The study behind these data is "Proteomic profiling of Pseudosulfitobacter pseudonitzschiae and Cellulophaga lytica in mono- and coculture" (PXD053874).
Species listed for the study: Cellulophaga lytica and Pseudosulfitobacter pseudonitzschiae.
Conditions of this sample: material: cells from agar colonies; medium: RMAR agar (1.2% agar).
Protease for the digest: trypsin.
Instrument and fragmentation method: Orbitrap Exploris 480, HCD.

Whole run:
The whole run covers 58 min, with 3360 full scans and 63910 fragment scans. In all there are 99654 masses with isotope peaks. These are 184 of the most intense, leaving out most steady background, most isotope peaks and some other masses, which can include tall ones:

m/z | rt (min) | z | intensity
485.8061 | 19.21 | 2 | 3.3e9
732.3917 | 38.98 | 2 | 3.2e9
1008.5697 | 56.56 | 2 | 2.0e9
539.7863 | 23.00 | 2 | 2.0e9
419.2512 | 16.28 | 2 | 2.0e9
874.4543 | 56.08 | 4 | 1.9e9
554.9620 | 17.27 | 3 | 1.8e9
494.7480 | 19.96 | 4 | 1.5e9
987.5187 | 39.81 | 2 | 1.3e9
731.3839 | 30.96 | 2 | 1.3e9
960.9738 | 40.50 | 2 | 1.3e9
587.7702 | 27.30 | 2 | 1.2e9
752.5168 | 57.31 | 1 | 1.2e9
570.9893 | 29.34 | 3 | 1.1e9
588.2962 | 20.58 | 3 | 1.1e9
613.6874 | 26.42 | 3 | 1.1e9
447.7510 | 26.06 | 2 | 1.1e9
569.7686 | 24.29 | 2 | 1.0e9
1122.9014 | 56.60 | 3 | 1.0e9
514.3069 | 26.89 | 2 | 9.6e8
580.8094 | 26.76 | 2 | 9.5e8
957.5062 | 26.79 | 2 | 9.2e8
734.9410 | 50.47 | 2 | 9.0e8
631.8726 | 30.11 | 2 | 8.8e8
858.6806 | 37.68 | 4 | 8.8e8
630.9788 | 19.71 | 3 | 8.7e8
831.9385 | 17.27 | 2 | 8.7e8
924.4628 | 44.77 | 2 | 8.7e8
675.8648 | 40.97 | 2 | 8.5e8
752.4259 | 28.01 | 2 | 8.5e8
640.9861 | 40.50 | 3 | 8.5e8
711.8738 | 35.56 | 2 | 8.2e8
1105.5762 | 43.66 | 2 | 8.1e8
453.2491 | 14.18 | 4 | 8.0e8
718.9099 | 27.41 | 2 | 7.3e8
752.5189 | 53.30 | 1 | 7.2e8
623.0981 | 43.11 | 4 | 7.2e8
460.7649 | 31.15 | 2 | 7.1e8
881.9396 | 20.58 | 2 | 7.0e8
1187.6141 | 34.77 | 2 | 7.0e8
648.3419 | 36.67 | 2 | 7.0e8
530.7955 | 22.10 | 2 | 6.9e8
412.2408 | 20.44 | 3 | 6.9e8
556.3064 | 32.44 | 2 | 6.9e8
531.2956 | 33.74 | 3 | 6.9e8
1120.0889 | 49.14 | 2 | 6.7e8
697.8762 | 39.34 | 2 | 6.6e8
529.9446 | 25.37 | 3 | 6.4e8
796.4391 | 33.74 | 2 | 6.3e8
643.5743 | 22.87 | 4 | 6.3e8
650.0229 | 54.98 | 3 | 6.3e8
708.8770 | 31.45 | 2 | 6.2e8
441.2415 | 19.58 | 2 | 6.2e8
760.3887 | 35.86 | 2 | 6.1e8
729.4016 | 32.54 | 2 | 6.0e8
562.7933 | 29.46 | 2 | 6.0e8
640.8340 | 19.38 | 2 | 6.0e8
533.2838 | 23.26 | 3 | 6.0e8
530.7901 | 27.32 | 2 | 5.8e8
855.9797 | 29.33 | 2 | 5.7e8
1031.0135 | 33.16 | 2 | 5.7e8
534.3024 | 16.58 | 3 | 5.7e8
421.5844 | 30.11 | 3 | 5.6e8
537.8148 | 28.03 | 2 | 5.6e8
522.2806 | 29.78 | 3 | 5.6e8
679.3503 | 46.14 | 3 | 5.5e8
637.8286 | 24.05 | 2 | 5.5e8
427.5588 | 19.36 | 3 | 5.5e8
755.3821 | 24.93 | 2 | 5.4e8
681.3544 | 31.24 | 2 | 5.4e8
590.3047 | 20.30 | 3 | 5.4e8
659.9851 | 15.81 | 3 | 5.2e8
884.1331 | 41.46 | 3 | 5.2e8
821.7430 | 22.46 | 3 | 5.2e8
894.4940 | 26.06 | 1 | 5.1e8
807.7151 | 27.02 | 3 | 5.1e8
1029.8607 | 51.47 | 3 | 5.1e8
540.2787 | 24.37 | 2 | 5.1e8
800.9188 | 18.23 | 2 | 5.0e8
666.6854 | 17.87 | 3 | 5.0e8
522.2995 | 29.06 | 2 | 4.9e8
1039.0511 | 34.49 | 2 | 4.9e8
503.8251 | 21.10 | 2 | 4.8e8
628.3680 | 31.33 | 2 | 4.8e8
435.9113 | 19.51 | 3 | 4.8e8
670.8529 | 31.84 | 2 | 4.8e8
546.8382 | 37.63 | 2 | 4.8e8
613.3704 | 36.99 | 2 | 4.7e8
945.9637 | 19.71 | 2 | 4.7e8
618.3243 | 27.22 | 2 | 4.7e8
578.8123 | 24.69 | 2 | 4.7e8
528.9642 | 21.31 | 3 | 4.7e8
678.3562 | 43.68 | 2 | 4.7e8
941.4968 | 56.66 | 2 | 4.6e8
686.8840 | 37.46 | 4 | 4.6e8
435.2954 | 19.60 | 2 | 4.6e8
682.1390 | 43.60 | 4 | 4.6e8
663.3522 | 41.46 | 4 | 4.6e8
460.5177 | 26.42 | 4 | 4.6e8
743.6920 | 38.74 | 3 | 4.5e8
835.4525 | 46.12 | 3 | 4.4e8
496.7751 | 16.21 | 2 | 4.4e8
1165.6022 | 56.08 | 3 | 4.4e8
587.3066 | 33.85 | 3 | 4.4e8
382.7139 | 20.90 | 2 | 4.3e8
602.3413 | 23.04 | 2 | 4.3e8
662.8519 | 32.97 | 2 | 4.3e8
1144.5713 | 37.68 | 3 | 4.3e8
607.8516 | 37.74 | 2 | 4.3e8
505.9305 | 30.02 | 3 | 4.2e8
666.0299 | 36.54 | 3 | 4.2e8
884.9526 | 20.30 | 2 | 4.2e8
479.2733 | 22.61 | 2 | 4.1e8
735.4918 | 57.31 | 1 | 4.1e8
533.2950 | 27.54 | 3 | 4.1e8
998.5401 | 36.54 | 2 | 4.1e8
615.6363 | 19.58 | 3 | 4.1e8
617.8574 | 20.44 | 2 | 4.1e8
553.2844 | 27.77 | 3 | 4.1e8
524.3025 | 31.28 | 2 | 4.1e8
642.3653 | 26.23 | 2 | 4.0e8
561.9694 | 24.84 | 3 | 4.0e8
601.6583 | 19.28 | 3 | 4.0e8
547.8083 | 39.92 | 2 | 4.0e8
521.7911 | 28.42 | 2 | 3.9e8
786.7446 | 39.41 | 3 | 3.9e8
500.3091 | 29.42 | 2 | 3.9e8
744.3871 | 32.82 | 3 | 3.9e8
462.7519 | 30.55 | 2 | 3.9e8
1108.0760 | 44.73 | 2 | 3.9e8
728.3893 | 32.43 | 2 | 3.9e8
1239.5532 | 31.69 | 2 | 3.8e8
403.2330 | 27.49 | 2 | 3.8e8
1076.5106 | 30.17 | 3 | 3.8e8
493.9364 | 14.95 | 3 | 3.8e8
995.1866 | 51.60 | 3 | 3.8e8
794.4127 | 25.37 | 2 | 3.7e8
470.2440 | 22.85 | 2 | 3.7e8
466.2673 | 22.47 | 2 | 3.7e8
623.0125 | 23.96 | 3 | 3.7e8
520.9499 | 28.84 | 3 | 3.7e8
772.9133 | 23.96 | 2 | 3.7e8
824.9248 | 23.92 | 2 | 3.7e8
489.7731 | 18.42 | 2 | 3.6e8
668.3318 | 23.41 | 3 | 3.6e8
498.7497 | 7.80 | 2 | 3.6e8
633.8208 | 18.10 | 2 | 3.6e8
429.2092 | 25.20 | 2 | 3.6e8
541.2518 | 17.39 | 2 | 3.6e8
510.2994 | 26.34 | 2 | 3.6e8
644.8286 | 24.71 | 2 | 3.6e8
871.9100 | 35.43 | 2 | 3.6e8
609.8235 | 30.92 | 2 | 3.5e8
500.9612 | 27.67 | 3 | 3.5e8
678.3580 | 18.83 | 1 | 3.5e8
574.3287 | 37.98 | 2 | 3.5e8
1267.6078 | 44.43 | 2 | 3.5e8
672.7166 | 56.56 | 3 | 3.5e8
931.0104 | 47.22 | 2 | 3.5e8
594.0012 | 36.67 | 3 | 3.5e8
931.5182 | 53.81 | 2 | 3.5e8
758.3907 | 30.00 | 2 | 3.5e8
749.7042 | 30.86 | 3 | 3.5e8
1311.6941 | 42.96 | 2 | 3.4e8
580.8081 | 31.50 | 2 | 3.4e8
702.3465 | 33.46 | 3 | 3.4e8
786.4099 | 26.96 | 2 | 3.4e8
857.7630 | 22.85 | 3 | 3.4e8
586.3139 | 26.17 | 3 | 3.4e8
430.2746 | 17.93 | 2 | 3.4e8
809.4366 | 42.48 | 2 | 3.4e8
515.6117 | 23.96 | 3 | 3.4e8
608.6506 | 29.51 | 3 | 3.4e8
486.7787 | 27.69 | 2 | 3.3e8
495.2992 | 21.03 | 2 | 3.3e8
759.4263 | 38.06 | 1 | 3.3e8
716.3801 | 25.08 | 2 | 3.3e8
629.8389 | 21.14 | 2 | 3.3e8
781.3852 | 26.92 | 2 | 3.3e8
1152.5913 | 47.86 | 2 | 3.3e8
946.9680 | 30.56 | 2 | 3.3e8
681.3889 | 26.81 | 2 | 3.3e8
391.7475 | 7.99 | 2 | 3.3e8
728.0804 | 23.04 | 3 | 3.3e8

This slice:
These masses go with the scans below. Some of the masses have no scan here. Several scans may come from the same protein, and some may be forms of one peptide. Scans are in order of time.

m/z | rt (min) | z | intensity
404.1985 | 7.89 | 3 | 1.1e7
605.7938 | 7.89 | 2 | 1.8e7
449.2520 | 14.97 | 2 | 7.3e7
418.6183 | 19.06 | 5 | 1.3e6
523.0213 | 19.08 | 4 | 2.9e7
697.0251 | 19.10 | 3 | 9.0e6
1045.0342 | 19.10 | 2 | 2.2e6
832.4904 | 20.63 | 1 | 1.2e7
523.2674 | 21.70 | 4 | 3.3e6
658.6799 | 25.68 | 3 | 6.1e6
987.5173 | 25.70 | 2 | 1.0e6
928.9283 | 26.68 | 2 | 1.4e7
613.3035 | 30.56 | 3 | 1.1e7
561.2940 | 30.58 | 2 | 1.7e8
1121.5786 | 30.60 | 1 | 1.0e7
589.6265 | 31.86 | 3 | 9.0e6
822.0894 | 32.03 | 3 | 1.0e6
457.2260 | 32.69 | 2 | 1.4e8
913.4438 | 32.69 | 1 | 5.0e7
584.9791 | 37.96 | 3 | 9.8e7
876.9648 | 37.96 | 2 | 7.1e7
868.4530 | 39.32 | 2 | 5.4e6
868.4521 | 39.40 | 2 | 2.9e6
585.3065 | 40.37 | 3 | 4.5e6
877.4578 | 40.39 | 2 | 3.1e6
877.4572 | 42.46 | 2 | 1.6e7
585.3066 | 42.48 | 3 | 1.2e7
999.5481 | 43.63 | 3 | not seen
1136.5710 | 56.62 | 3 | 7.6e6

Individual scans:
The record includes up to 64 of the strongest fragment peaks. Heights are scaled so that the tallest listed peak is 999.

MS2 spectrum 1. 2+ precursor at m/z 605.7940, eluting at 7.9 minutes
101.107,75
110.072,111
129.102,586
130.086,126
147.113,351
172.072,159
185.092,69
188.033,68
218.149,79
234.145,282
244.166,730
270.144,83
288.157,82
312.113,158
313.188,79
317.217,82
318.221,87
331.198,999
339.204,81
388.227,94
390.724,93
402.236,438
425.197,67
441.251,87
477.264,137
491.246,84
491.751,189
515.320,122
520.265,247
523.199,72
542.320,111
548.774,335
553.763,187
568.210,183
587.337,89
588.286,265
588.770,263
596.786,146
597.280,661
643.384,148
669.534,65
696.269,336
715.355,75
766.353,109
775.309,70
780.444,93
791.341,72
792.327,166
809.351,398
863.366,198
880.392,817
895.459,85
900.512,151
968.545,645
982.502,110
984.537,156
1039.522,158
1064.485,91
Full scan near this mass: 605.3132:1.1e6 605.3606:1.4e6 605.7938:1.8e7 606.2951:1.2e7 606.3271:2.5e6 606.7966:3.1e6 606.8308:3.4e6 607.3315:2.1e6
Call: NGGSDHQIAPSK [0.99]
Source protein: Cellulase (Celly_0304, F0RHN0)
Fragment annotation: 147.113: y1, 234.145: y2, 331.198: y3, 402.236: y4, 515.320: y5, 643.384: y6, 780.444: y7, 390.724: y7++, 895.459: y8, 982.502: y9, 491.751: y9++, 1039.522: y10, 520.265: y10++, 548.774: y11++, 172.072: b2, 568.210: b6, 696.269: b7, 809.351: b8, 880.392: b9, 1064.485: b11, 129.102: y1-H2O, 130.086: y1-NH3, 313.188: y3-H2O, 791.341: b8-H2O, 792.327: b8-NH3, 863.366: b9-NH3, 596.786: prec-H2O++, 597.280: prec-NH3++, 185.092: internal PS, 101.107: immonium K, 110.072: immonium H

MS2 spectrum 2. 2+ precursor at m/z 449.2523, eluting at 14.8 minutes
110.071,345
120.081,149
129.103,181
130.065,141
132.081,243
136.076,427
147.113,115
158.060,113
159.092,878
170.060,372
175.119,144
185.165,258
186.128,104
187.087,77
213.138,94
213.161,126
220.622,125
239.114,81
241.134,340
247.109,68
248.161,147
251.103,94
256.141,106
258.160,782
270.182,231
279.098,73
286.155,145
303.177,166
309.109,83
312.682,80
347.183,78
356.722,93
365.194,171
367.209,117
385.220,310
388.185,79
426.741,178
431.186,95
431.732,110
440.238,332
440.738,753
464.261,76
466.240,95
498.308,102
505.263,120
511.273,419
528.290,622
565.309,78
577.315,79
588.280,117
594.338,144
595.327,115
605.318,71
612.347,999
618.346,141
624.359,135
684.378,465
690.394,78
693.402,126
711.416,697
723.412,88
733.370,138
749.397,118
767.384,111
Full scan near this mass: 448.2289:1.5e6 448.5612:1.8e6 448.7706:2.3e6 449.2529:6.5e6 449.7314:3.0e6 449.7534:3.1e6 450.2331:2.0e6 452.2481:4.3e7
Call: WVNIHTK [0.99]
Source protein: Cellulase (Celly_0304, F0RHN0)
Fragment annotation: 147.113: y1, 248.161: y2, 385.220: y3, 498.308: y4, 612.347: y5, 711.416: y6, 286.155: b2, 129.103: y1-H2O, 367.209: y3-H2O, 594.338: y5-H2O, 595.327: y5-NH3, 693.402: y6-H2O, 258.160: a2, 440.738: prec-NH3++, 239.114: internal HT, 365.194: internal NIH, 464.261: internal VNIH, 466.240: internal NIHT, 110.071: immonium H, 159.092: immonium W

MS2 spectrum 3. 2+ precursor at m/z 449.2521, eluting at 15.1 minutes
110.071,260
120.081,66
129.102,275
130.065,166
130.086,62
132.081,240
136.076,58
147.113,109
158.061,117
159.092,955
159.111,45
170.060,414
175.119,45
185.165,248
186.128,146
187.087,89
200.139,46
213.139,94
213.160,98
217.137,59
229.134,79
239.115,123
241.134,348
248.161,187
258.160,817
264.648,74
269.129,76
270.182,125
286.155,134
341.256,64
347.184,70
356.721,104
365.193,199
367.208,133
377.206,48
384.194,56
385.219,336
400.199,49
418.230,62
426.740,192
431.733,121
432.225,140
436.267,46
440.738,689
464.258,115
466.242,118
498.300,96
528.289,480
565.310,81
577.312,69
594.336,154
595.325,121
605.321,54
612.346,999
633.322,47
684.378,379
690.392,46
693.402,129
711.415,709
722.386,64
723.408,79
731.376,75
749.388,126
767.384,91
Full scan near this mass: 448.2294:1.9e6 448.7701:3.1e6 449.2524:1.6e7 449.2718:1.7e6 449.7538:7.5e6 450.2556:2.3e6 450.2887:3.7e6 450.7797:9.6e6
Same precursor as scan 2 and at about the same time. Shared peaks include that scan's b2, y1, y2, y3, y4, y5 and y6.
Call: WVNIHTK [0.99]
Source protein: Cellulase (Celly_0304, F0RHN0)
Fragment annotation: 147.113: y1, 248.161: y2, 385.219: y3, 498.300: y4, 612.346: y5, 711.415: y6, 286.155: b2, 400.199: b3, 129.102: y1-H2O, 130.086: y1-NH3, 367.208: y3-H2O, 594.336: y5-H2O, 595.325: y5-NH3, 693.402: y6-H2O, 258.160: a2, 440.738: prec-NH3++, 239.115: internal HT, 365.193: internal NIH, 464.258: internal VNIH, 466.242: internal NIHT, 110.071: immonium H, 159.092: immonium W

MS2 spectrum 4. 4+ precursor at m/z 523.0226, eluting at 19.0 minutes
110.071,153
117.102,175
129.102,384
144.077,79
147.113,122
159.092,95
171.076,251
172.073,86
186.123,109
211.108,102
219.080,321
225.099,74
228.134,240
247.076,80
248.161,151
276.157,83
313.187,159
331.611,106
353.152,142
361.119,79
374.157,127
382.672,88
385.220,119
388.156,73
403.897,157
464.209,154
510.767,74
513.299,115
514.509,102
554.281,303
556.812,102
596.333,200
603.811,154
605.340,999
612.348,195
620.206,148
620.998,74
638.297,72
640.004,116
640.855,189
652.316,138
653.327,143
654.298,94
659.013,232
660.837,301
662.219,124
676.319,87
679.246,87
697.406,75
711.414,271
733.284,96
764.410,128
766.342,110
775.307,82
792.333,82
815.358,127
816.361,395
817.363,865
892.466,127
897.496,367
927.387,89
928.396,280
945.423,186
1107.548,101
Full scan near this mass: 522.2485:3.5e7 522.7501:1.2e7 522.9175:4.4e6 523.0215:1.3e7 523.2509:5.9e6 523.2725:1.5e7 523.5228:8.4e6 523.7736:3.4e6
Compared with scan 2, this peptide measures about 1191.57 Da heavier. Recurring here: scan 2's y1, y2, y3, y5 and y6.
Call: NGGSDHQIAPSKWVNIHTK [0.99]
Source protein: Cellulase (Celly_0304, F0RHN0)
Fragment annotation: 147.113: y1, 248.161: y2, 385.220: y3, 612.348: y5, 711.414: y6, 897.496: y7, 513.299: y8++, 556.812: y9++, 605.340: y10++, 403.897: y10+++, 640.855: y11++, 697.406: y12++, 620.998: y16+++, 640.004: y17+++, 659.013: y18+++, 172.073: b2, 129.102: y1-H2O, 596.333: y10-H2O++, 679.246: b7-NH3, 792.333: b8-NH3, 144.077: a2, 313.187: internal QIA, 110.071: immonium H, 159.092: immonium W

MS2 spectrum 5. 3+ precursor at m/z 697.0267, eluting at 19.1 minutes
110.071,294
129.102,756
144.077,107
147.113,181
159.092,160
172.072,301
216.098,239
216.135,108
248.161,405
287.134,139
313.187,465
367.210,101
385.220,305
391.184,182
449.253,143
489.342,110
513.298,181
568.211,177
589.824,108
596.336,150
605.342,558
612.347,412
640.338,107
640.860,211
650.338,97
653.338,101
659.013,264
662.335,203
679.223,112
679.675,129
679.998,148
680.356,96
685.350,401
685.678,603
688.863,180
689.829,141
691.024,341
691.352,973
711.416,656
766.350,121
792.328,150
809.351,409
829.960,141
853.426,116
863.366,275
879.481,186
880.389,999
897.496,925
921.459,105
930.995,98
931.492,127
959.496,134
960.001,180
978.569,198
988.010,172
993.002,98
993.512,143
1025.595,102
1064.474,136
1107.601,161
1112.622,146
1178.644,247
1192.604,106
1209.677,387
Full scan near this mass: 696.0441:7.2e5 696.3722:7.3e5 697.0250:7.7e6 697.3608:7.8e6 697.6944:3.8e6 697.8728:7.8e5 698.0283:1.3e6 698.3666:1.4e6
The same neutral mass as scan 4, in a different charge state and at about the same time. Shared peaks include scan 4's y3, y5, y6, y7, y8++, y10++, y11++ and y18+++.
Call: NGGSDHQIAPSKWVNIHTK [0.99]
Source protein: Cellulase (Celly_0304, F0RHN0)
Fragment annotation: 147.113: y1, 248.161: y2, 385.220: y3, 612.347: y5, 711.416: y6, 897.496: y7, 449.253: y7++, 1025.595: y8, 513.298: y8++, 1112.622: y9, 1209.677: y10, 605.342: y10++, 640.860: y11++, 829.960: y14++, 930.995: y16++, 959.496: y17++, 988.010: y18++, 659.013: y18+++, 172.072: b2, 568.211: b6, 809.351: b8, 880.389: b9, 1064.474: b11, 689.829: b13++, 921.459: b17++, 129.102: y1-H2O, 367.210: y3-H2O, 879.481: y7-H2O, 596.336: y10-H2O++, 792.328: b8-NH3, 863.366: b9-NH3, 144.077: a2, 691.024: prec-H2O+++, 691.352: prec-NH3+++, 216.135: internal SK, 313.187: internal QIA, 110.071: immonium H, 159.092: immonium W, 931.492: y16++ 13C, 960.001: y17++ 13C
Probably co-isolated: TNAENEFVTIKK (2+), giving 216.098: b2, 287.134: b3, 489.342: y4, 978.569: y8, 1107.601: y9, 1178.644: y10

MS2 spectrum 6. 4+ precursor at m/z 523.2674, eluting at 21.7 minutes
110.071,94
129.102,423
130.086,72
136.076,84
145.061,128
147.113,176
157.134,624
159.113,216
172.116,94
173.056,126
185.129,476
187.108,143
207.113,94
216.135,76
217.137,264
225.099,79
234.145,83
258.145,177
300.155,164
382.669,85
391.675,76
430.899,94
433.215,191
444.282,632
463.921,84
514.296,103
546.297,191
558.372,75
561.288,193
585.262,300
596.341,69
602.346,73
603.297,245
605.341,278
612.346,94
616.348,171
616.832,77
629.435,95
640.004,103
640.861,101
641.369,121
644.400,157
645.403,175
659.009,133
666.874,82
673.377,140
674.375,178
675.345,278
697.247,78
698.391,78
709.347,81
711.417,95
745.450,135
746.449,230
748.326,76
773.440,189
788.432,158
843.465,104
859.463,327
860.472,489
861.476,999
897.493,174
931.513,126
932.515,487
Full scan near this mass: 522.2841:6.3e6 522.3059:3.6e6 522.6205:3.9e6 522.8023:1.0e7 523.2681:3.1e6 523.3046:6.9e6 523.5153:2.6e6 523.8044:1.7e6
Relative to scan 4, this peptide measures about 0.98 Da heavier. Shared peaks include scan 4's y1, y5, y6, y7, y10++, y11++, y17+++ and y18+++. Moved by the same mass: that scan's b2 to 173.056.
Call: N[Deamidated]GGSDHQIAPSKWVNIHTK [0.85]
Source protein: Cellulase (Celly_0304, F0RHN0)
Fragment annotation: 147.113: y1, 612.346: y5, 711.417: y6, 897.493: y7, 605.341: y10++, 640.861: y11++, 640.004: y17+++, 659.009: y18+++, 173.056: b2, 697.247: b7, 129.102: y1-H2O, 130.086: y1-NH3, 596.341: y10-H2O++, 145.061: a2, 110.071: immonium H

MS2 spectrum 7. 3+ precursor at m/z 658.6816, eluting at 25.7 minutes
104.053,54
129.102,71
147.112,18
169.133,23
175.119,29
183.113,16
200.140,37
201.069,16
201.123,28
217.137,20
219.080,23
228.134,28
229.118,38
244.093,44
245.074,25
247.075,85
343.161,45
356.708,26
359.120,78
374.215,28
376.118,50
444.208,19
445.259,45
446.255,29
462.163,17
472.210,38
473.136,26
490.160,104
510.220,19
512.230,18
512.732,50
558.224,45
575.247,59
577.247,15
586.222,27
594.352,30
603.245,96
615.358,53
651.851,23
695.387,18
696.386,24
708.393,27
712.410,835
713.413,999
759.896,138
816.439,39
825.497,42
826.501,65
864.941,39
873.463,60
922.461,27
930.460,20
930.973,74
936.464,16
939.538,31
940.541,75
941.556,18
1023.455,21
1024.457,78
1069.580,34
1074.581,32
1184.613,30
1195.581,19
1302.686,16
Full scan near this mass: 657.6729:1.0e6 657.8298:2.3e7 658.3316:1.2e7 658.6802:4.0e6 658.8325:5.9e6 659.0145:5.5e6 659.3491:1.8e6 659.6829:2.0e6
Call: LDNICIDIGAKDKAEVEK [0.90]
Source protein: Cellulase (Celly_0304, F0RHN0)
Fragment annotation: 147.112: y1, 1074.581: y10, 1302.686: y12, 651.851: y12++, 708.393: y13++, 759.896: y14++, 816.439: y15++, 873.463: y16++, 930.973: y17++, 229.118: b2, 343.161: b3, 129.102: y1-H2O, 864.941: y16-NH3++, 922.461: y17-NH3++, 201.123: a2

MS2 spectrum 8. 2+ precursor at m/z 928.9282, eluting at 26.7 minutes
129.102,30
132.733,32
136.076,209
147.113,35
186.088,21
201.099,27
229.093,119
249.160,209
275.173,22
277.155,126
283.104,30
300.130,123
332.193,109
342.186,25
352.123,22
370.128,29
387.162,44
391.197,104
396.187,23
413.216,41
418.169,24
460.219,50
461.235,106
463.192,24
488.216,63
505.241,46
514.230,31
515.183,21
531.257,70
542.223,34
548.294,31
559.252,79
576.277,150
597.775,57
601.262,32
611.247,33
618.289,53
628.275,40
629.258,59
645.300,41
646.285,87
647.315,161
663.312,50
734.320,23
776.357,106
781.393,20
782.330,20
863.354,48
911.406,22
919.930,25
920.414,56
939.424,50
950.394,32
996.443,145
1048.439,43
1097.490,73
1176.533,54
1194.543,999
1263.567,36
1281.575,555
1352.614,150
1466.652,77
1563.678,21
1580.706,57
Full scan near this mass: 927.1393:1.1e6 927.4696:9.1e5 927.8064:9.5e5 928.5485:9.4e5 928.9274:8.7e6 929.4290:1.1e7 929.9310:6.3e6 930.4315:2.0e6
Call: YLNNASPTGYEWEGQK [0.99]
Source protein: Cellulase (Celly_0304, F0RHN0)
Fragment annotation: 147.113: y1, 275.173: y2, 332.193: y3, 461.235: y4, 647.315: y5, 776.357: y6, 939.424: y7, 996.443: y8, 1097.490: y9, 1194.543: y10, 597.775: y10++, 1281.575: y11, 1352.614: y12, 1466.652: y13, 1580.706: y14, 277.155: b2, 391.197: b3, 505.241: b4, 576.277: b5, 663.312: b6, 129.102: y1-H2O, 1176.533: y10-H2O, 1263.567: y11-H2O, 1563.678: y14-NH3, 488.216: b4-NH3, 559.252: b5-NH3, 645.300: b6-H2O, 646.285: b6-NH3, 249.160: a2, 919.930: prec-H2O++, 920.414: prec-NH3++, 186.088: internal NA, 201.099: internal NN-CO, 229.093: internal NN, 300.130: internal NNA, 387.162: internal NNAS, 413.216: internal LNNA, 734.320: internal PTGYEW, 136.076: immonium Y

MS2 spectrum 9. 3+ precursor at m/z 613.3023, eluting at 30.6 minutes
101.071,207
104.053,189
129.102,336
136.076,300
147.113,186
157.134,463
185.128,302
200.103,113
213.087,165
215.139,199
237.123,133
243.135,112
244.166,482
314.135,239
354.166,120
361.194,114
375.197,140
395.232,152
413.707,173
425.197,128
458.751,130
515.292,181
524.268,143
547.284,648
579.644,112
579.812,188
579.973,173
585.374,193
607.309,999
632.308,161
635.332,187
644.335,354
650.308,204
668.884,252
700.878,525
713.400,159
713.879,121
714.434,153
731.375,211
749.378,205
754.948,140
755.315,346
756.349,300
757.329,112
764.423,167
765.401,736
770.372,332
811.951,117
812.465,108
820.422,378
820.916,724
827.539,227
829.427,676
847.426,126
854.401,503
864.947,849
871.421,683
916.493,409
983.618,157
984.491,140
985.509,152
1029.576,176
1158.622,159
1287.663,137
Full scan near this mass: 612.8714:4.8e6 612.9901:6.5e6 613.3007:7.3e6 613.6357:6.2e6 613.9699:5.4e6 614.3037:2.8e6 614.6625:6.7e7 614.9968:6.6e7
Call: MGVHVGC[+71.0371]VITYPDTFK [0.90]
Source protein: Cellulase (Celly_0304, F0RHN0)
Fragment annotation: 147.113: y1, 395.232: y3, 607.309: y5, 770.372: y6, 871.421: y7, 425.197: b4, 524.268: b5, 854.401: b8, 129.102: y1-H2O, 314.135: internal PDT, 104.053: immonium M, 136.076: immonium Y

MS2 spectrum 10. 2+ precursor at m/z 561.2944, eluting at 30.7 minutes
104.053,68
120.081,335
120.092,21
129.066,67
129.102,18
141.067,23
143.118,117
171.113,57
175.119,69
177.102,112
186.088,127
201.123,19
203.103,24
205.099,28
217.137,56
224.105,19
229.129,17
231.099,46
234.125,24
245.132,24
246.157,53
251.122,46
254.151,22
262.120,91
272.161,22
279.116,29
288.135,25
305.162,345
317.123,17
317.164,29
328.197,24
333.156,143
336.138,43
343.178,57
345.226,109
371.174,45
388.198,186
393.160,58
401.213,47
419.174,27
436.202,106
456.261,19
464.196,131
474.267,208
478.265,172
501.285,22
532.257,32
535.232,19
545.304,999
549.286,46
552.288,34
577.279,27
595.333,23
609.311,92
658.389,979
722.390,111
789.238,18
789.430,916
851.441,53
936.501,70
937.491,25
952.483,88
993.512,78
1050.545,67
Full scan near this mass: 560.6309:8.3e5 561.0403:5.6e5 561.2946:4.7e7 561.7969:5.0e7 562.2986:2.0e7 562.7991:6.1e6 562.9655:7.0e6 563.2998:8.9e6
Call: AGGFMIAEVAR [0.99]
Source protein: Cellulase (Celly_0304, F0RHN0)
Fragment annotation: 175.119: y1, 246.157: y2, 345.226: y3, 474.267: y4, 545.304: y5, 658.389: y6, 789.430: y7, 936.501: y8, 993.512: y9, 1050.545: y10, 129.066: b2, 186.088: b3, 333.156: b4, 464.196: b5, 577.279: b6, 229.129: y2-NH3, 328.197: y3-NH3, 456.261: y4-H2O, 305.162: a4, 436.202: a5, 549.286: a6, 552.288: prec-H2O++, 143.118: internal VA-CO, 171.113: internal VA, 177.102: internal GF-CO, 205.099: internal GF, 217.137: internal MI-CO, 245.132: internal MI, 251.122: internal FM-CO, 262.120: internal GGF, 279.116: internal FM, 336.138: internal GFM, 393.160: internal GGFM, 104.053: immonium M, 120.081: immonium F

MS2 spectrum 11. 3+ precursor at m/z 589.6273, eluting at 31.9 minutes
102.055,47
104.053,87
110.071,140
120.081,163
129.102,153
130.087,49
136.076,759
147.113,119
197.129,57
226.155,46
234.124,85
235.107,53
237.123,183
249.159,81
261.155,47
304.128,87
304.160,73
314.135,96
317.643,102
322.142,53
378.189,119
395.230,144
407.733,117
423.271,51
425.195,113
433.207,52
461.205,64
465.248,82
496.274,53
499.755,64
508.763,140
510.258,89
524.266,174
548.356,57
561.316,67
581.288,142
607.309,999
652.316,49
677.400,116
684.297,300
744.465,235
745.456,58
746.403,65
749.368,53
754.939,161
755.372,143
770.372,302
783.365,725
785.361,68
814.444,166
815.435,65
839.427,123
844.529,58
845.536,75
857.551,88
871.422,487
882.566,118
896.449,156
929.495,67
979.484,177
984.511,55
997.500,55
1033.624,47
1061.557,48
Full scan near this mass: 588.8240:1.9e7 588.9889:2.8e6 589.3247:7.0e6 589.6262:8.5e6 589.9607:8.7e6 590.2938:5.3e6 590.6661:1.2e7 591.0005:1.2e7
Against scan 9, the neutral mass is about 71.02 Da lighter. The peaks in common include scan 9's b4, b5, y1, y3, y5, y6 and y7. Moved by the same mass: scan 9's b8 to 783.365.
Call: MGVHVGCVITYPDTFK [0.90]
Source protein: Cellulase (Celly_0304, F0RHN0)
Fragment annotation: 147.113: y1, 395.230: y3, 510.258: y4, 607.309: y5, 304.160: y5++, 770.372: y6, 871.422: y7, 984.511: y8, 425.195: b4, 524.266: b5, 581.288: b6, 684.297: b7, 783.365: b8, 896.449: b9, 997.500: b10, 129.102: y1-H2O, 130.087: y1-NH3, 979.484: b10-H2O, 496.274: a5, 755.372: a8, 314.135: internal PDT, 461.205: internal PDTF, 104.053: immonium M, 110.071: immonium H, 120.081: immonium F, 136.076: immonium Y

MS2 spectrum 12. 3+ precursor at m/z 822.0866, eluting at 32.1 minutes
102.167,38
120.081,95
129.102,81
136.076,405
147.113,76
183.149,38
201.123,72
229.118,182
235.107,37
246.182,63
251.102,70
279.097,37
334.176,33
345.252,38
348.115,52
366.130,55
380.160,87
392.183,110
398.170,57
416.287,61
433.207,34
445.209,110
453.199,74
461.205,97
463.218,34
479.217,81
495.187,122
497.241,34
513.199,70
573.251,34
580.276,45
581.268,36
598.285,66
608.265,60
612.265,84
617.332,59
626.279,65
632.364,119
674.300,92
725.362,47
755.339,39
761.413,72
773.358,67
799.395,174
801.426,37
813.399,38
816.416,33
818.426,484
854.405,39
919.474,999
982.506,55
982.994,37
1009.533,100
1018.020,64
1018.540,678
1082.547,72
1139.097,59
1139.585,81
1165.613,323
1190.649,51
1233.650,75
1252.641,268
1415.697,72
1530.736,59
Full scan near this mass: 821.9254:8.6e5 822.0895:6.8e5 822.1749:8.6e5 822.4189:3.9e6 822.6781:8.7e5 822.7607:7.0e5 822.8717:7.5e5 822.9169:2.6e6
Call: no reliable match

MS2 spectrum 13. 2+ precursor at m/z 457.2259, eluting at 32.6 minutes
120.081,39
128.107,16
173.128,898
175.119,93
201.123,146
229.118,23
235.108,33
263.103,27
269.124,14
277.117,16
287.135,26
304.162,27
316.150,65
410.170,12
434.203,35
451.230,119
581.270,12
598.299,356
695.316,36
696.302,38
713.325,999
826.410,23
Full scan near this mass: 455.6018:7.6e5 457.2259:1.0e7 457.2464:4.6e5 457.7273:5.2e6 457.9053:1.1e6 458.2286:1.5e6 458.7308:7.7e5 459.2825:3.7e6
Call: SLDFFER [0.99]
Source protein: Cellulase (Celly_0304, F0RHN0)
Fragment annotation: 175.119: y1, 304.162: y2, 451.230: y3, 598.299: y4, 713.325: y5, 826.410: y6, 201.123: b2, 316.150: b3, 287.135: y2-NH3, 434.203: y3-NH3, 581.270: y4-NH3, 695.316: y5-H2O, 696.302: y5-NH3, 173.128: a2, 229.118: internal LD, 235.108: internal DF-CO, 263.103: internal DF, 277.117: internal FE, 410.170: internal DFF, 120.081: immonium F

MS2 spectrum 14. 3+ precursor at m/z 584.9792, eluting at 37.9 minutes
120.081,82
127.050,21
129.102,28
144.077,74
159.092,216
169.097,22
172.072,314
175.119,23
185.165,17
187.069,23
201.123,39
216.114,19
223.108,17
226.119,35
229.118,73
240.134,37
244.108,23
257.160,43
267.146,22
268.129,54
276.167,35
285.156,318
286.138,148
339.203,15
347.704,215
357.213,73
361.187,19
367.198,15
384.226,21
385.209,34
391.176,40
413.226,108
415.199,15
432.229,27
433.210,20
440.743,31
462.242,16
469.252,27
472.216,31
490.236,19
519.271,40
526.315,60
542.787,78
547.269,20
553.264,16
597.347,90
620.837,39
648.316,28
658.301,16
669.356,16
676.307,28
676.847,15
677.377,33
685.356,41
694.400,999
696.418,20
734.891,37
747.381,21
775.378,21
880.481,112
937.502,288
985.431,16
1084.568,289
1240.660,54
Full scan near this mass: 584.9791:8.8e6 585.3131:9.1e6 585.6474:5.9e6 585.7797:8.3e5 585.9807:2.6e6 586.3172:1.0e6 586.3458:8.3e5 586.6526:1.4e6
Call: NGIVEGVFGWPAIHTR [0.99]
Source protein: Cellulase (Celly_0304, F0RHN0)
Fragment annotation: 175.119: y1, 276.167: y2, 413.226: y3, 526.315: y4, 597.347: y5, 694.400: y6, 347.704: y6++, 880.481: y7, 440.743: y7++, 937.502: y8, 469.252: y8++, 1084.568: y9, 542.787: y9++, 1240.660: y11, 620.837: y11++, 685.356: y12++, 734.891: y13++, 172.072: b2, 285.156: b3, 384.226: b4, 669.356: b7, 677.377: y6-NH3, 432.229: y7-NH3++, 676.847: y12-NH3++, 267.146: b3-H2O, 268.129: b3-NH3, 367.198: b4-NH3, 553.264: b6-NH3, 144.077: a2, 257.160: a3, 169.097: internal PA, 201.123: internal VE-CO, 216.114: internal GW-CO, 229.118: internal VE, 244.108: internal GW, 286.138: internal VEG, 361.187: internal GVFG, 385.209: internal VEGV, 391.176: internal FGW, 433.210: internal EGVF, 120.081: immonium F, 159.092: immonium W

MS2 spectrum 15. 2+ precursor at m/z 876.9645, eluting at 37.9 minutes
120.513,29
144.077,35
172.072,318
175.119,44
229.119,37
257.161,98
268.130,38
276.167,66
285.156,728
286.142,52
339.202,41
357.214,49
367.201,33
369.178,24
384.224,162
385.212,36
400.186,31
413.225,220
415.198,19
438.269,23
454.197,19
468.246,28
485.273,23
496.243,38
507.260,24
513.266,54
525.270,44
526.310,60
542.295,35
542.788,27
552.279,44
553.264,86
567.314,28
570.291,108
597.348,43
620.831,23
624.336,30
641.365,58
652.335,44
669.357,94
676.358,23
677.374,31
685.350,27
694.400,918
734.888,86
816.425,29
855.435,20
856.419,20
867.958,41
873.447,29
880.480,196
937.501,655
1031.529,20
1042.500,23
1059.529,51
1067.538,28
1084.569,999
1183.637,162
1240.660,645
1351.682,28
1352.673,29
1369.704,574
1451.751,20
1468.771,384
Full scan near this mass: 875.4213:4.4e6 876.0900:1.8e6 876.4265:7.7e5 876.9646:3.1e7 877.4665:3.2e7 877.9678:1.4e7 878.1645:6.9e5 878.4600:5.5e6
Same neutral mass as scan 14, at another charge and at about the same time. Shared peaks include that scan's y7, y8, y9, y9++, y11, y11++, y12++ and y13++.
Call: NGIVEGVFGWPAIHTR [0.99]
Source protein: Cellulase (Celly_0304, F0RHN0)
Fragment annotation: 175.119: y1, 276.167: y2, 413.225: y3, 526.310: y4, 597.348: y5, 694.400: y6, 880.480: y7, 937.501: y8, 1084.569: y9, 542.788: y9++, 1183.637: y10, 1240.660: y11, 620.831: y11++, 1369.704: y12, 685.350: y12++, 1468.771: y13, 734.888: y13++, 172.072: b2, 285.156: b3, 384.224: b4, 513.266: b5, 570.291: b6, 669.357: b7, 816.425: b8, 873.447: b9, 1059.529: b10, 677.374: y6-NH3, 1067.538: y9-NH3, 1351.682: y12-H2O, 1352.673: y12-NH3, 1451.751: y13-NH3, 268.130: b3-NH3, 367.201: b4-NH3, 496.243: b5-NH3, 552.279: b6-H2O, 553.264: b6-NH3, 652.335: b7-NH3, 855.435: b9-H2O, 856.419: b9-NH3, 1042.500: b10-NH3, 144.077: a2, 257.161: a3, 485.273: a5, 542.295: a6, 641.365: a7, 1031.529: a10, 867.958: prec-H2O++, 229.119: internal VE, 286.142: internal VEG, 385.212: internal VEGV

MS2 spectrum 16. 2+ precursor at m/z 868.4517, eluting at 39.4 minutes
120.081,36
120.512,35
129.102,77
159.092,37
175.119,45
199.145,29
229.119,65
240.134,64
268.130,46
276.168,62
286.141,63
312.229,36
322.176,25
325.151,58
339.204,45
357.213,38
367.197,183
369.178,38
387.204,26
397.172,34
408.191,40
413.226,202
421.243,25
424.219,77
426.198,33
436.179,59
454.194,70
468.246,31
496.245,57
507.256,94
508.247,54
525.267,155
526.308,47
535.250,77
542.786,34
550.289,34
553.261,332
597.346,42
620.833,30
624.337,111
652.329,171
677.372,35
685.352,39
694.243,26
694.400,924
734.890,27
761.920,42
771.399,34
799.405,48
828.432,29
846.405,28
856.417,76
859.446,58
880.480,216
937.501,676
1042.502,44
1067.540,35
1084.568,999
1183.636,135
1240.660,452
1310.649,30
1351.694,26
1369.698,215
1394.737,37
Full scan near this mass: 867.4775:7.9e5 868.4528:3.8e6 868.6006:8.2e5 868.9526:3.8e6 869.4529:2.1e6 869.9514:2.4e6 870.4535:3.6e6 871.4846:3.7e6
Relative to scan 15, the neutral mass is about 17.03 Da lighter. Shared peaks include scan 15's y9, y9++, y10, y11, y11++, y12, y12++ and y13++. Shifted by that mass: that scan's b3 to 268.130, b4 to 367.197, b5 to 496.245, b6 to 553.261, b7 to 652.329.
Call: N[Ammonia-loss]GIVEGVFGWPAIHTR [0.70]
Source protein: Cellulase (Celly_0304, F0RHN0), if the peptide is right
Fragment annotation: 175.119: y1, 276.168: y2, 413.226: y3, 526.308: y4, 597.346: y5, 694.400: y6, 880.480: y7, 937.501: y8, 1084.568: y9, 542.786: y9++, 1183.636: y10, 1240.660: y11, 620.833: y11++, 1369.698: y12, 685.352: y12++, 734.890: y13++, 268.130: b3, 367.197: b4, 496.245: b5, 553.261: b6, 652.329: b7, 799.405: b8, 856.417: b9, 1042.502: b10, 677.372: y6-NH3, 1067.540: y9-NH3, 1351.694: y12-H2O, 535.250: b6-H2O, 240.134: a3, 339.204: a4, 468.246: a5, 525.267: a6, 624.337: a7, 771.399: a8, 859.446: prec-H2O++, 229.119: internal VE, 286.141: internal VEG, 120.081: immonium F, 159.092: immonium W

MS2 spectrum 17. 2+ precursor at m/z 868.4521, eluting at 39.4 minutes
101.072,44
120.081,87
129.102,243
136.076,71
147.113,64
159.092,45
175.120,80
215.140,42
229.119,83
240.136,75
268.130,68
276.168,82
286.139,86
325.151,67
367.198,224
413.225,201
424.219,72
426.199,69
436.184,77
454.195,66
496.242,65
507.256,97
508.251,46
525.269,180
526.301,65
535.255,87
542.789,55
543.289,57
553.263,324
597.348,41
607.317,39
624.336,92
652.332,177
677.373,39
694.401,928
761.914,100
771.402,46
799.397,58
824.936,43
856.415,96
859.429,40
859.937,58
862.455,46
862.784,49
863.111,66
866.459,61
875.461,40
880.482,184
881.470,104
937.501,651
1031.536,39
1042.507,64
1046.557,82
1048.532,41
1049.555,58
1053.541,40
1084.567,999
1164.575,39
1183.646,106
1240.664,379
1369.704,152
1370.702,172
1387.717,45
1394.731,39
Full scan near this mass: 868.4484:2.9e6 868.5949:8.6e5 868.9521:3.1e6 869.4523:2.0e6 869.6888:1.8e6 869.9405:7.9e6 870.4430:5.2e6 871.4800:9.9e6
Relative to scan 15, this peptide measures about 17.02 Da lighter. The peaks in common include that scan's y6, y7, y8, y9, y9++, y10, y11 and y12. Shifted by that mass: that scan's b3 to 268.130, b4 to 367.198, b5 to 496.242, b6 to 553.263, b7 to 652.332.
Call: N[Ammonia-loss]GIVEGVFGWPAIHTR [0.70]
Source protein: Cellulase (Celly_0304, F0RHN0), if the peptide is right
Fragment annotation: 175.120: y1, 276.168: y2, 413.225: y3, 597.348: y5, 694.401: y6, 880.482: y7, 937.501: y8, 1084.567: y9, 542.789: y9++, 1183.646: y10, 1240.664: y11, 1369.704: y12, 268.130: b3, 367.198: b4, 496.242: b5, 553.263: b6, 652.332: b7, 799.397: b8, 856.415: b9, 1042.507: b10, 677.373: y6-NH3, 535.255: b6-H2O, 240.136: a3, 525.269: a6, 624.336: a7, 771.402: a8, 859.937: prec-NH3++, 229.119: internal VE, 286.139: internal VEG, 120.081: immonium F, 159.092: immonium W, 543.289: y9++ 13C, 1370.702: y12 13C

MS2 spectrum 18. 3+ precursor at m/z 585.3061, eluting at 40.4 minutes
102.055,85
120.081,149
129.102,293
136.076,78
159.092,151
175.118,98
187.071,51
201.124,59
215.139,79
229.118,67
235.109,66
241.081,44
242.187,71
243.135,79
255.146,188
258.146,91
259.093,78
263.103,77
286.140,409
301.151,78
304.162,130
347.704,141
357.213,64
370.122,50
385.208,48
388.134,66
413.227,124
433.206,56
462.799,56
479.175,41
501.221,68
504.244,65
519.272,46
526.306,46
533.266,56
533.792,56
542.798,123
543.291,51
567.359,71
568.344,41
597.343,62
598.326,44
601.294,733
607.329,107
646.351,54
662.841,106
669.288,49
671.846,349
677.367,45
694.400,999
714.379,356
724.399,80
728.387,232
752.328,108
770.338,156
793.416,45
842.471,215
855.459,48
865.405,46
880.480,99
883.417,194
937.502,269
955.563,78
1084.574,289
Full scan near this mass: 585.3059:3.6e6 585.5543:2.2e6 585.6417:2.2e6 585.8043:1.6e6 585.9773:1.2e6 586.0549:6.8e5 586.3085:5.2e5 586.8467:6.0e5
Relative to scan 14, this peptide measures about 0.98 Da heavier. The peaks in common include that scan's y4, y5, y6, y6++, y7, y8, y9 and y9++. Moved by the same mass: scan 14's b3 to 286.140, b4 to 385.208.
Call: N[Deamidated]GIVEGVFGWPAIHTR [0.95]
Source protein: Cellulase (Celly_0304, F0RHN0)
Fragment annotation: 175.118: y1, 413.227: y3, 526.306: y4, 597.343: y5, 694.400: y6, 347.704: y6++, 880.480: y7, 937.502: y8, 1084.574: y9, 542.798: y9++, 286.140: b3, 385.208: b4, 255.146: y4-NH3++, 677.367: y6-NH3, 533.792: y9-H2O++, 258.146: a3, 357.213: a4, 187.071: internal EG, 201.124: internal VE-CO, 229.118: internal VE, 433.206: internal EGVF, 102.055: immonium E, 120.081: immonium F, 159.092: immonium W

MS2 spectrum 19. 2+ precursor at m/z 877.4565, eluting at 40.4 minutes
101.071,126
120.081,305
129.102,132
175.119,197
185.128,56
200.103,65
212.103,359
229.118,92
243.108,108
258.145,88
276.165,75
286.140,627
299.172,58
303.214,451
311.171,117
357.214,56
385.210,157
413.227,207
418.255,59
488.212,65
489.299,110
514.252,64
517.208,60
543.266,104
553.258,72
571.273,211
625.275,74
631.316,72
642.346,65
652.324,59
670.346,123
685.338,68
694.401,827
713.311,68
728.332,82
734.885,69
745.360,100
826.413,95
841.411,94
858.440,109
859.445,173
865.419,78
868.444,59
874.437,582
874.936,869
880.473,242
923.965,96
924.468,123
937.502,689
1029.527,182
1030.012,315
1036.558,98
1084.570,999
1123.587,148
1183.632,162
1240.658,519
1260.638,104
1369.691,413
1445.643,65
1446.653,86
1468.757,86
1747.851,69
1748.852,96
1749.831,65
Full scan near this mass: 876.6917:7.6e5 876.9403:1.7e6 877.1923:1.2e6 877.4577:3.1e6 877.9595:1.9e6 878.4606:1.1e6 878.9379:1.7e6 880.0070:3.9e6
The same neutral mass as scan 18, at another charge and at about the same time. The peaks in common include scan 18's b3, b4, y1, y3, y6, y7, y8 and y9.
Call: N[Deamidated]GIVEGVFGWPAIHTR [0.98]
Source protein: Cellulase (Celly_0304, F0RHN0)
Fragment annotation: 175.119: y1, 276.165: y2, 413.227: y3, 694.401: y6, 880.473: y7, 937.502: y8, 1084.570: y9, 1183.632: y10, 1240.658: y11, 1369.691: y12, 1468.757: y13, 734.885: y13++, 286.140: b3, 385.210: b4, 514.252: b5, 571.273: b6, 670.346: b7, 874.437: b9, 553.258: b6-H2O, 652.324: b7-H2O, 258.145: a3, 357.214: a4, 642.346: a7, 868.444: prec-H2O++, 185.128: internal AI, 229.118: internal VE, 120.081: immonium F

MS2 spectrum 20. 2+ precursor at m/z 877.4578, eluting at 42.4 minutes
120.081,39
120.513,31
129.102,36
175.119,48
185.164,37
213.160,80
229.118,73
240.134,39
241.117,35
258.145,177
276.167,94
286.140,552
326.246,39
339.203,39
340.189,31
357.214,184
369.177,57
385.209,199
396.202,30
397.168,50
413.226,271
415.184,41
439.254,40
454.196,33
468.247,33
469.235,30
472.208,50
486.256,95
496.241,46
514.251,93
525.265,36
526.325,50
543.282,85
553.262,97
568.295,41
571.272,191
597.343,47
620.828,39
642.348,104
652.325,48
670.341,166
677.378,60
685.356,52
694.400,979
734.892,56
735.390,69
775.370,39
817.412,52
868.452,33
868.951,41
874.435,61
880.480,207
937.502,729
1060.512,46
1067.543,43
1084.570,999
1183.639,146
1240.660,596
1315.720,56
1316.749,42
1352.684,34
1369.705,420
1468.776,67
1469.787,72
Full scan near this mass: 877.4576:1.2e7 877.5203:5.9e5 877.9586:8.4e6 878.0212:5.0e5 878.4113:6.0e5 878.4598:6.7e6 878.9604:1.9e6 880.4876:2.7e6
The same precursor as scan 19, but 2 min later. The peaks in common include that scan's y7, y8, y9, y10, y11, y12, y13 and y13++.
Call: N[Deamidated]GIVEGVFGWPAIHTR [0.99]
Source protein: Cellulase (Celly_0304, F0RHN0)
Fragment annotation: 175.119: y1, 276.167: y2, 413.226: y3, 597.343: y5, 694.400: y6, 880.480: y7, 937.502: y8, 1084.570: y9, 1183.639: y10, 1240.660: y11, 620.828: y11++, 1369.705: y12, 685.356: y12++, 1468.776: y13, 734.892: y13++, 286.140: b3, 385.209: b4, 514.251: b5, 571.272: b6, 670.341: b7, 817.412: b8, 874.435: b9, 1060.512: b10, 396.202: y3-NH3, 677.378: y6-NH3, 1067.543: y9-NH3, 1352.684: y12-NH3, 496.241: b5-H2O, 553.262: b6-H2O, 652.325: b7-H2O, 258.145: a3, 357.214: a4, 486.256: a5, 543.282: a6, 642.348: a7, 868.452: prec-H2O++, 868.951: prec-NH3++, 185.164: internal IV-CO, 213.160: internal IV, 229.118: internal VE, 120.081: immonium F, 735.390: y13++ 13C, 1469.787: y13 13C

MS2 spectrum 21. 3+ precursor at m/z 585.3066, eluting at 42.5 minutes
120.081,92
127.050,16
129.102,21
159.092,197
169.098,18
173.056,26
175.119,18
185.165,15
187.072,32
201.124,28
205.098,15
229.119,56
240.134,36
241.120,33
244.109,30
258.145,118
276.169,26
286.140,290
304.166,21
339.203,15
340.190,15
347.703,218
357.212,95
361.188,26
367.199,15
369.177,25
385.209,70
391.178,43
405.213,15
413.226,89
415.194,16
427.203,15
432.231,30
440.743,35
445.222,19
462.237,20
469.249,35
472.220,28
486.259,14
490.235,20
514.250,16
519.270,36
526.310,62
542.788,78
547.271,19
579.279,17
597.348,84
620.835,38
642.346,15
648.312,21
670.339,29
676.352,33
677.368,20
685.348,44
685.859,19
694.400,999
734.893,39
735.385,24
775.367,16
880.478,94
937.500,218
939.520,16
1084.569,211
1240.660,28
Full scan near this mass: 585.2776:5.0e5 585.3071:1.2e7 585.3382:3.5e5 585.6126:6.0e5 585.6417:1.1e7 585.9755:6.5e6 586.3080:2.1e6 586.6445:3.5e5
Same neutral mass as scan 19, in a different charge state, but 2 min later. Recurring here: that scan's y2, y3, y6, y7, y8, y9, y11 and y13++.
Call: N[Deamidated]GIVEGVFGWPAIHTR [0.98]
Source protein: Cellulase (Celly_0304, F0RHN0)
Fragment annotation: 175.119: y1, 276.169: y2, 413.226: y3, 526.310: y4, 597.348: y5, 694.400: y6, 347.703: y6++, 880.478: y7, 440.743: y7++, 937.500: y8, 469.249: y8++, 1084.569: y9, 542.788: y9++, 1240.660: y11, 620.835: y11++, 685.348: y12++, 734.893: y13++, 173.056: b2, 286.140: b3, 385.209: b4, 514.250: b5, 670.339: b7, 677.368: y6-NH3, 432.231: y7-NH3++, 676.352: y12-H2O++, 367.199: b4-H2O, 258.145: a3, 357.212: a4, 486.259: a5, 642.346: a7, 169.098: internal PA, 187.072: internal EG, 201.124: internal VE-CO, 205.098: internal FG, 229.119: internal VE, 244.109: internal GW, 304.166: internal GVF, 361.188: internal GVFG, 391.178: internal FGW, 120.081: immonium F, 159.092: immonium W

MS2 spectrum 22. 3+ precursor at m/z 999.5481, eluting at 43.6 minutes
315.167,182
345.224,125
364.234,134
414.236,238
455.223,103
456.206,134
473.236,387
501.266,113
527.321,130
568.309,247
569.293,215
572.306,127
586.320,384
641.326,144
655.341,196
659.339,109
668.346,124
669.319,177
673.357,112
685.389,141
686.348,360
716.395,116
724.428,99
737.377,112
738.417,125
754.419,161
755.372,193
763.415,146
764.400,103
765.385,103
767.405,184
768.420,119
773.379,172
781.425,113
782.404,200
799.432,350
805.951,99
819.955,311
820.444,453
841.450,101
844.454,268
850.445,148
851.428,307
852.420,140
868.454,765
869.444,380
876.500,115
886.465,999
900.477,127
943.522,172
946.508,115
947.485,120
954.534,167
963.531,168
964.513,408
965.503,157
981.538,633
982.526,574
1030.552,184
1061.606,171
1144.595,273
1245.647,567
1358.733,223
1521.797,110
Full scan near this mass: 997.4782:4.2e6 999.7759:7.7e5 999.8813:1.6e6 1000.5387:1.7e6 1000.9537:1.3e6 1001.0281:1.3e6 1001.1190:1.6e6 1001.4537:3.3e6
Call: LLHENNVKLPFGLYITNSVQEEIGLR [0.90]
Source protein: Cellulase (Celly_0304, F0RHN0)
Fragment annotation: 345.224: y3, 716.395: y6, 844.454: y7, 943.522: y8, 1030.552: y9, 1144.595: y10, 1245.647: y11, 1358.733: y12, 1521.797: y13, 364.234: b3, 820.444: b7, 1061.606: b9, 738.417: b13++, 819.955: b14++, 876.500: b15++, 315.167: internal SVQ

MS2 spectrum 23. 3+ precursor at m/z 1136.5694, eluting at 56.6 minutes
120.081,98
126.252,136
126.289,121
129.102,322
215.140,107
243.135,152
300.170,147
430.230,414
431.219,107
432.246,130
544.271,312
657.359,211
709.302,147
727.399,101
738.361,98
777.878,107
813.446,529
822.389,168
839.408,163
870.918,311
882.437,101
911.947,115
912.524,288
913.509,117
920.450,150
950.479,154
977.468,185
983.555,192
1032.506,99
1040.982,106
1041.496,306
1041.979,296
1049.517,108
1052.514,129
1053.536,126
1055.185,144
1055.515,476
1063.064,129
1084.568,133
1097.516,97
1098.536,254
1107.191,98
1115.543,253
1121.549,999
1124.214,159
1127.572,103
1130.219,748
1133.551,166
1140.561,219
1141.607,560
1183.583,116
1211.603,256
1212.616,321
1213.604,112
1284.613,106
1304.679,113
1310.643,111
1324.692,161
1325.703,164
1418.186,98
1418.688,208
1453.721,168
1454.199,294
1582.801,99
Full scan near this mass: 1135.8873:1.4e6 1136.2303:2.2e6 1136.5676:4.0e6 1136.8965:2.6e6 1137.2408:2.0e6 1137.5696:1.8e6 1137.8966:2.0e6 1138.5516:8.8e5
Call: IWMDYLKPYVDTFITDTYGTAVGVINPDAK at M+1 [0.90]
Source protein: Cellulase (Celly_0304, F0RHN0)
Fragment annotation: 430.230: y4, 544.271: y5, 657.359: y6, 813.446: y8, 912.524: y9, 983.555: y10, 1141.607: y12, 1304.679: y13, 1049.517: y20++, 1098.536: y29+++, 300.170: b2, 431.219: b3, 709.302: b5, 822.389: b6, 950.479: b7, 1133.551: b18++, 129.102: y1-H2O, 1130.219: prec-H2O+++, 120.081: immonium F

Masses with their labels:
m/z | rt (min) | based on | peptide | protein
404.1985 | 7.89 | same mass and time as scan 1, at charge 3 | NGGSDHQIAPSK | Cellulase (F0RHN0)
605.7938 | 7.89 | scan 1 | NGGSDHQIAPSK | Cellulase (F0RHN0)
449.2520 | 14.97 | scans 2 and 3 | WVNIHTK | Cellulase (F0RHN0)
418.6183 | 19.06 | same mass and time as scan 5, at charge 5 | NGGSDHQIAPSKWVNIHTK | Cellulase (F0RHN0)
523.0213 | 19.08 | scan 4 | NGGSDHQIAPSKWVNIHTK | Cellulase (F0RHN0)
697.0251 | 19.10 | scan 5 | NGGSDHQIAPSKWVNIHTK | Cellulase (F0RHN0)
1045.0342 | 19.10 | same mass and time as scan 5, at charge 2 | NGGSDHQIAPSKWVNIHTK | Cellulase (F0RHN0)
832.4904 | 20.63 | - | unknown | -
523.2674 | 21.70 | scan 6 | N[Deamidated]GGSDHQIAPSKWVNIHTK | Cellulase (F0RHN0)
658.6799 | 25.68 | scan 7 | LDNICIDIGAKDKAEVEK | Cellulase (F0RHN0)
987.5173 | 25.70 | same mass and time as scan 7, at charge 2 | LDNICIDIGAKDKAEVEK | Cellulase (F0RHN0)
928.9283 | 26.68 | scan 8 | YLNNASPTGYEWEGQK | Cellulase (F0RHN0)
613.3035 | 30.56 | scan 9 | MGVHVGC[+71.0371]VITYPDTFK | Cellulase (F0RHN0)
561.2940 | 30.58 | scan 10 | AGGFMIAEVAR | Cellulase (F0RHN0)
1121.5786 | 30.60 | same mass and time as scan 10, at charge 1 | AGGFMIAEVAR | Cellulase (F0RHN0)
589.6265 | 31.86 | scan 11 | MGVHVGCVITYPDTFK | Cellulase (F0RHN0)
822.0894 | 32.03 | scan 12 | unknown | -
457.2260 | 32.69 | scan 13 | SLDFFER | Cellulase (F0RHN0)
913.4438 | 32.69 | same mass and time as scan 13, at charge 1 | SLDFFER | Cellulase (F0RHN0)
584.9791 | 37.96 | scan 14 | NGIVEGVFGWPAIHTR | Cellulase (F0RHN0)
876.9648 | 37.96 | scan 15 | NGIVEGVFGWPAIHTR | Cellulase (F0RHN0)
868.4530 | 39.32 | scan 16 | N[Ammonia-loss]GIVEGVFGWPAIHTR (uncertain) | Cellulase (F0RHN0), if the peptide is right
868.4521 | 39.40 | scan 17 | N[Ammonia-loss]GIVEGVFGWPAIHTR (uncertain) | Cellulase (F0RHN0), if the peptide is right
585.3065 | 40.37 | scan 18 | N[Deamidated]GIVEGVFGWPAIHTR | Cellulase (F0RHN0)
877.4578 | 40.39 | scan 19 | N[Deamidated]GIVEGVFGWPAIHTR | Cellulase (F0RHN0)
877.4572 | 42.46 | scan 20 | N[Deamidated]GIVEGVFGWPAIHTR | Cellulase (F0RHN0)
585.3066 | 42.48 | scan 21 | N[Deamidated]GIVEGVFGWPAIHTR | Cellulase (F0RHN0)
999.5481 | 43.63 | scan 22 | LLHENNVKLPFGLYITNSVQEEIGLR | Cellulase (F0RHN0)
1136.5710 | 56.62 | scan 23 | IWMDYLKPYVDTFITDTYGTAVGVINPDAK at M+1 | Cellulase (F0RHN0)

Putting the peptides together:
- Scans 1, 2, 3, 4, 5, 6, 7, 8, 9, 10, 11, 13, 14, 15, 18, 19, 20, 21, 22 and 23: 11 peptides of Cellulase (Celly_0304, F0RHN0). These scans cover residues 11-63, 93-127, 137-170 and 186-222 of its 362 residues. Scans 16 and 17 may belong here too.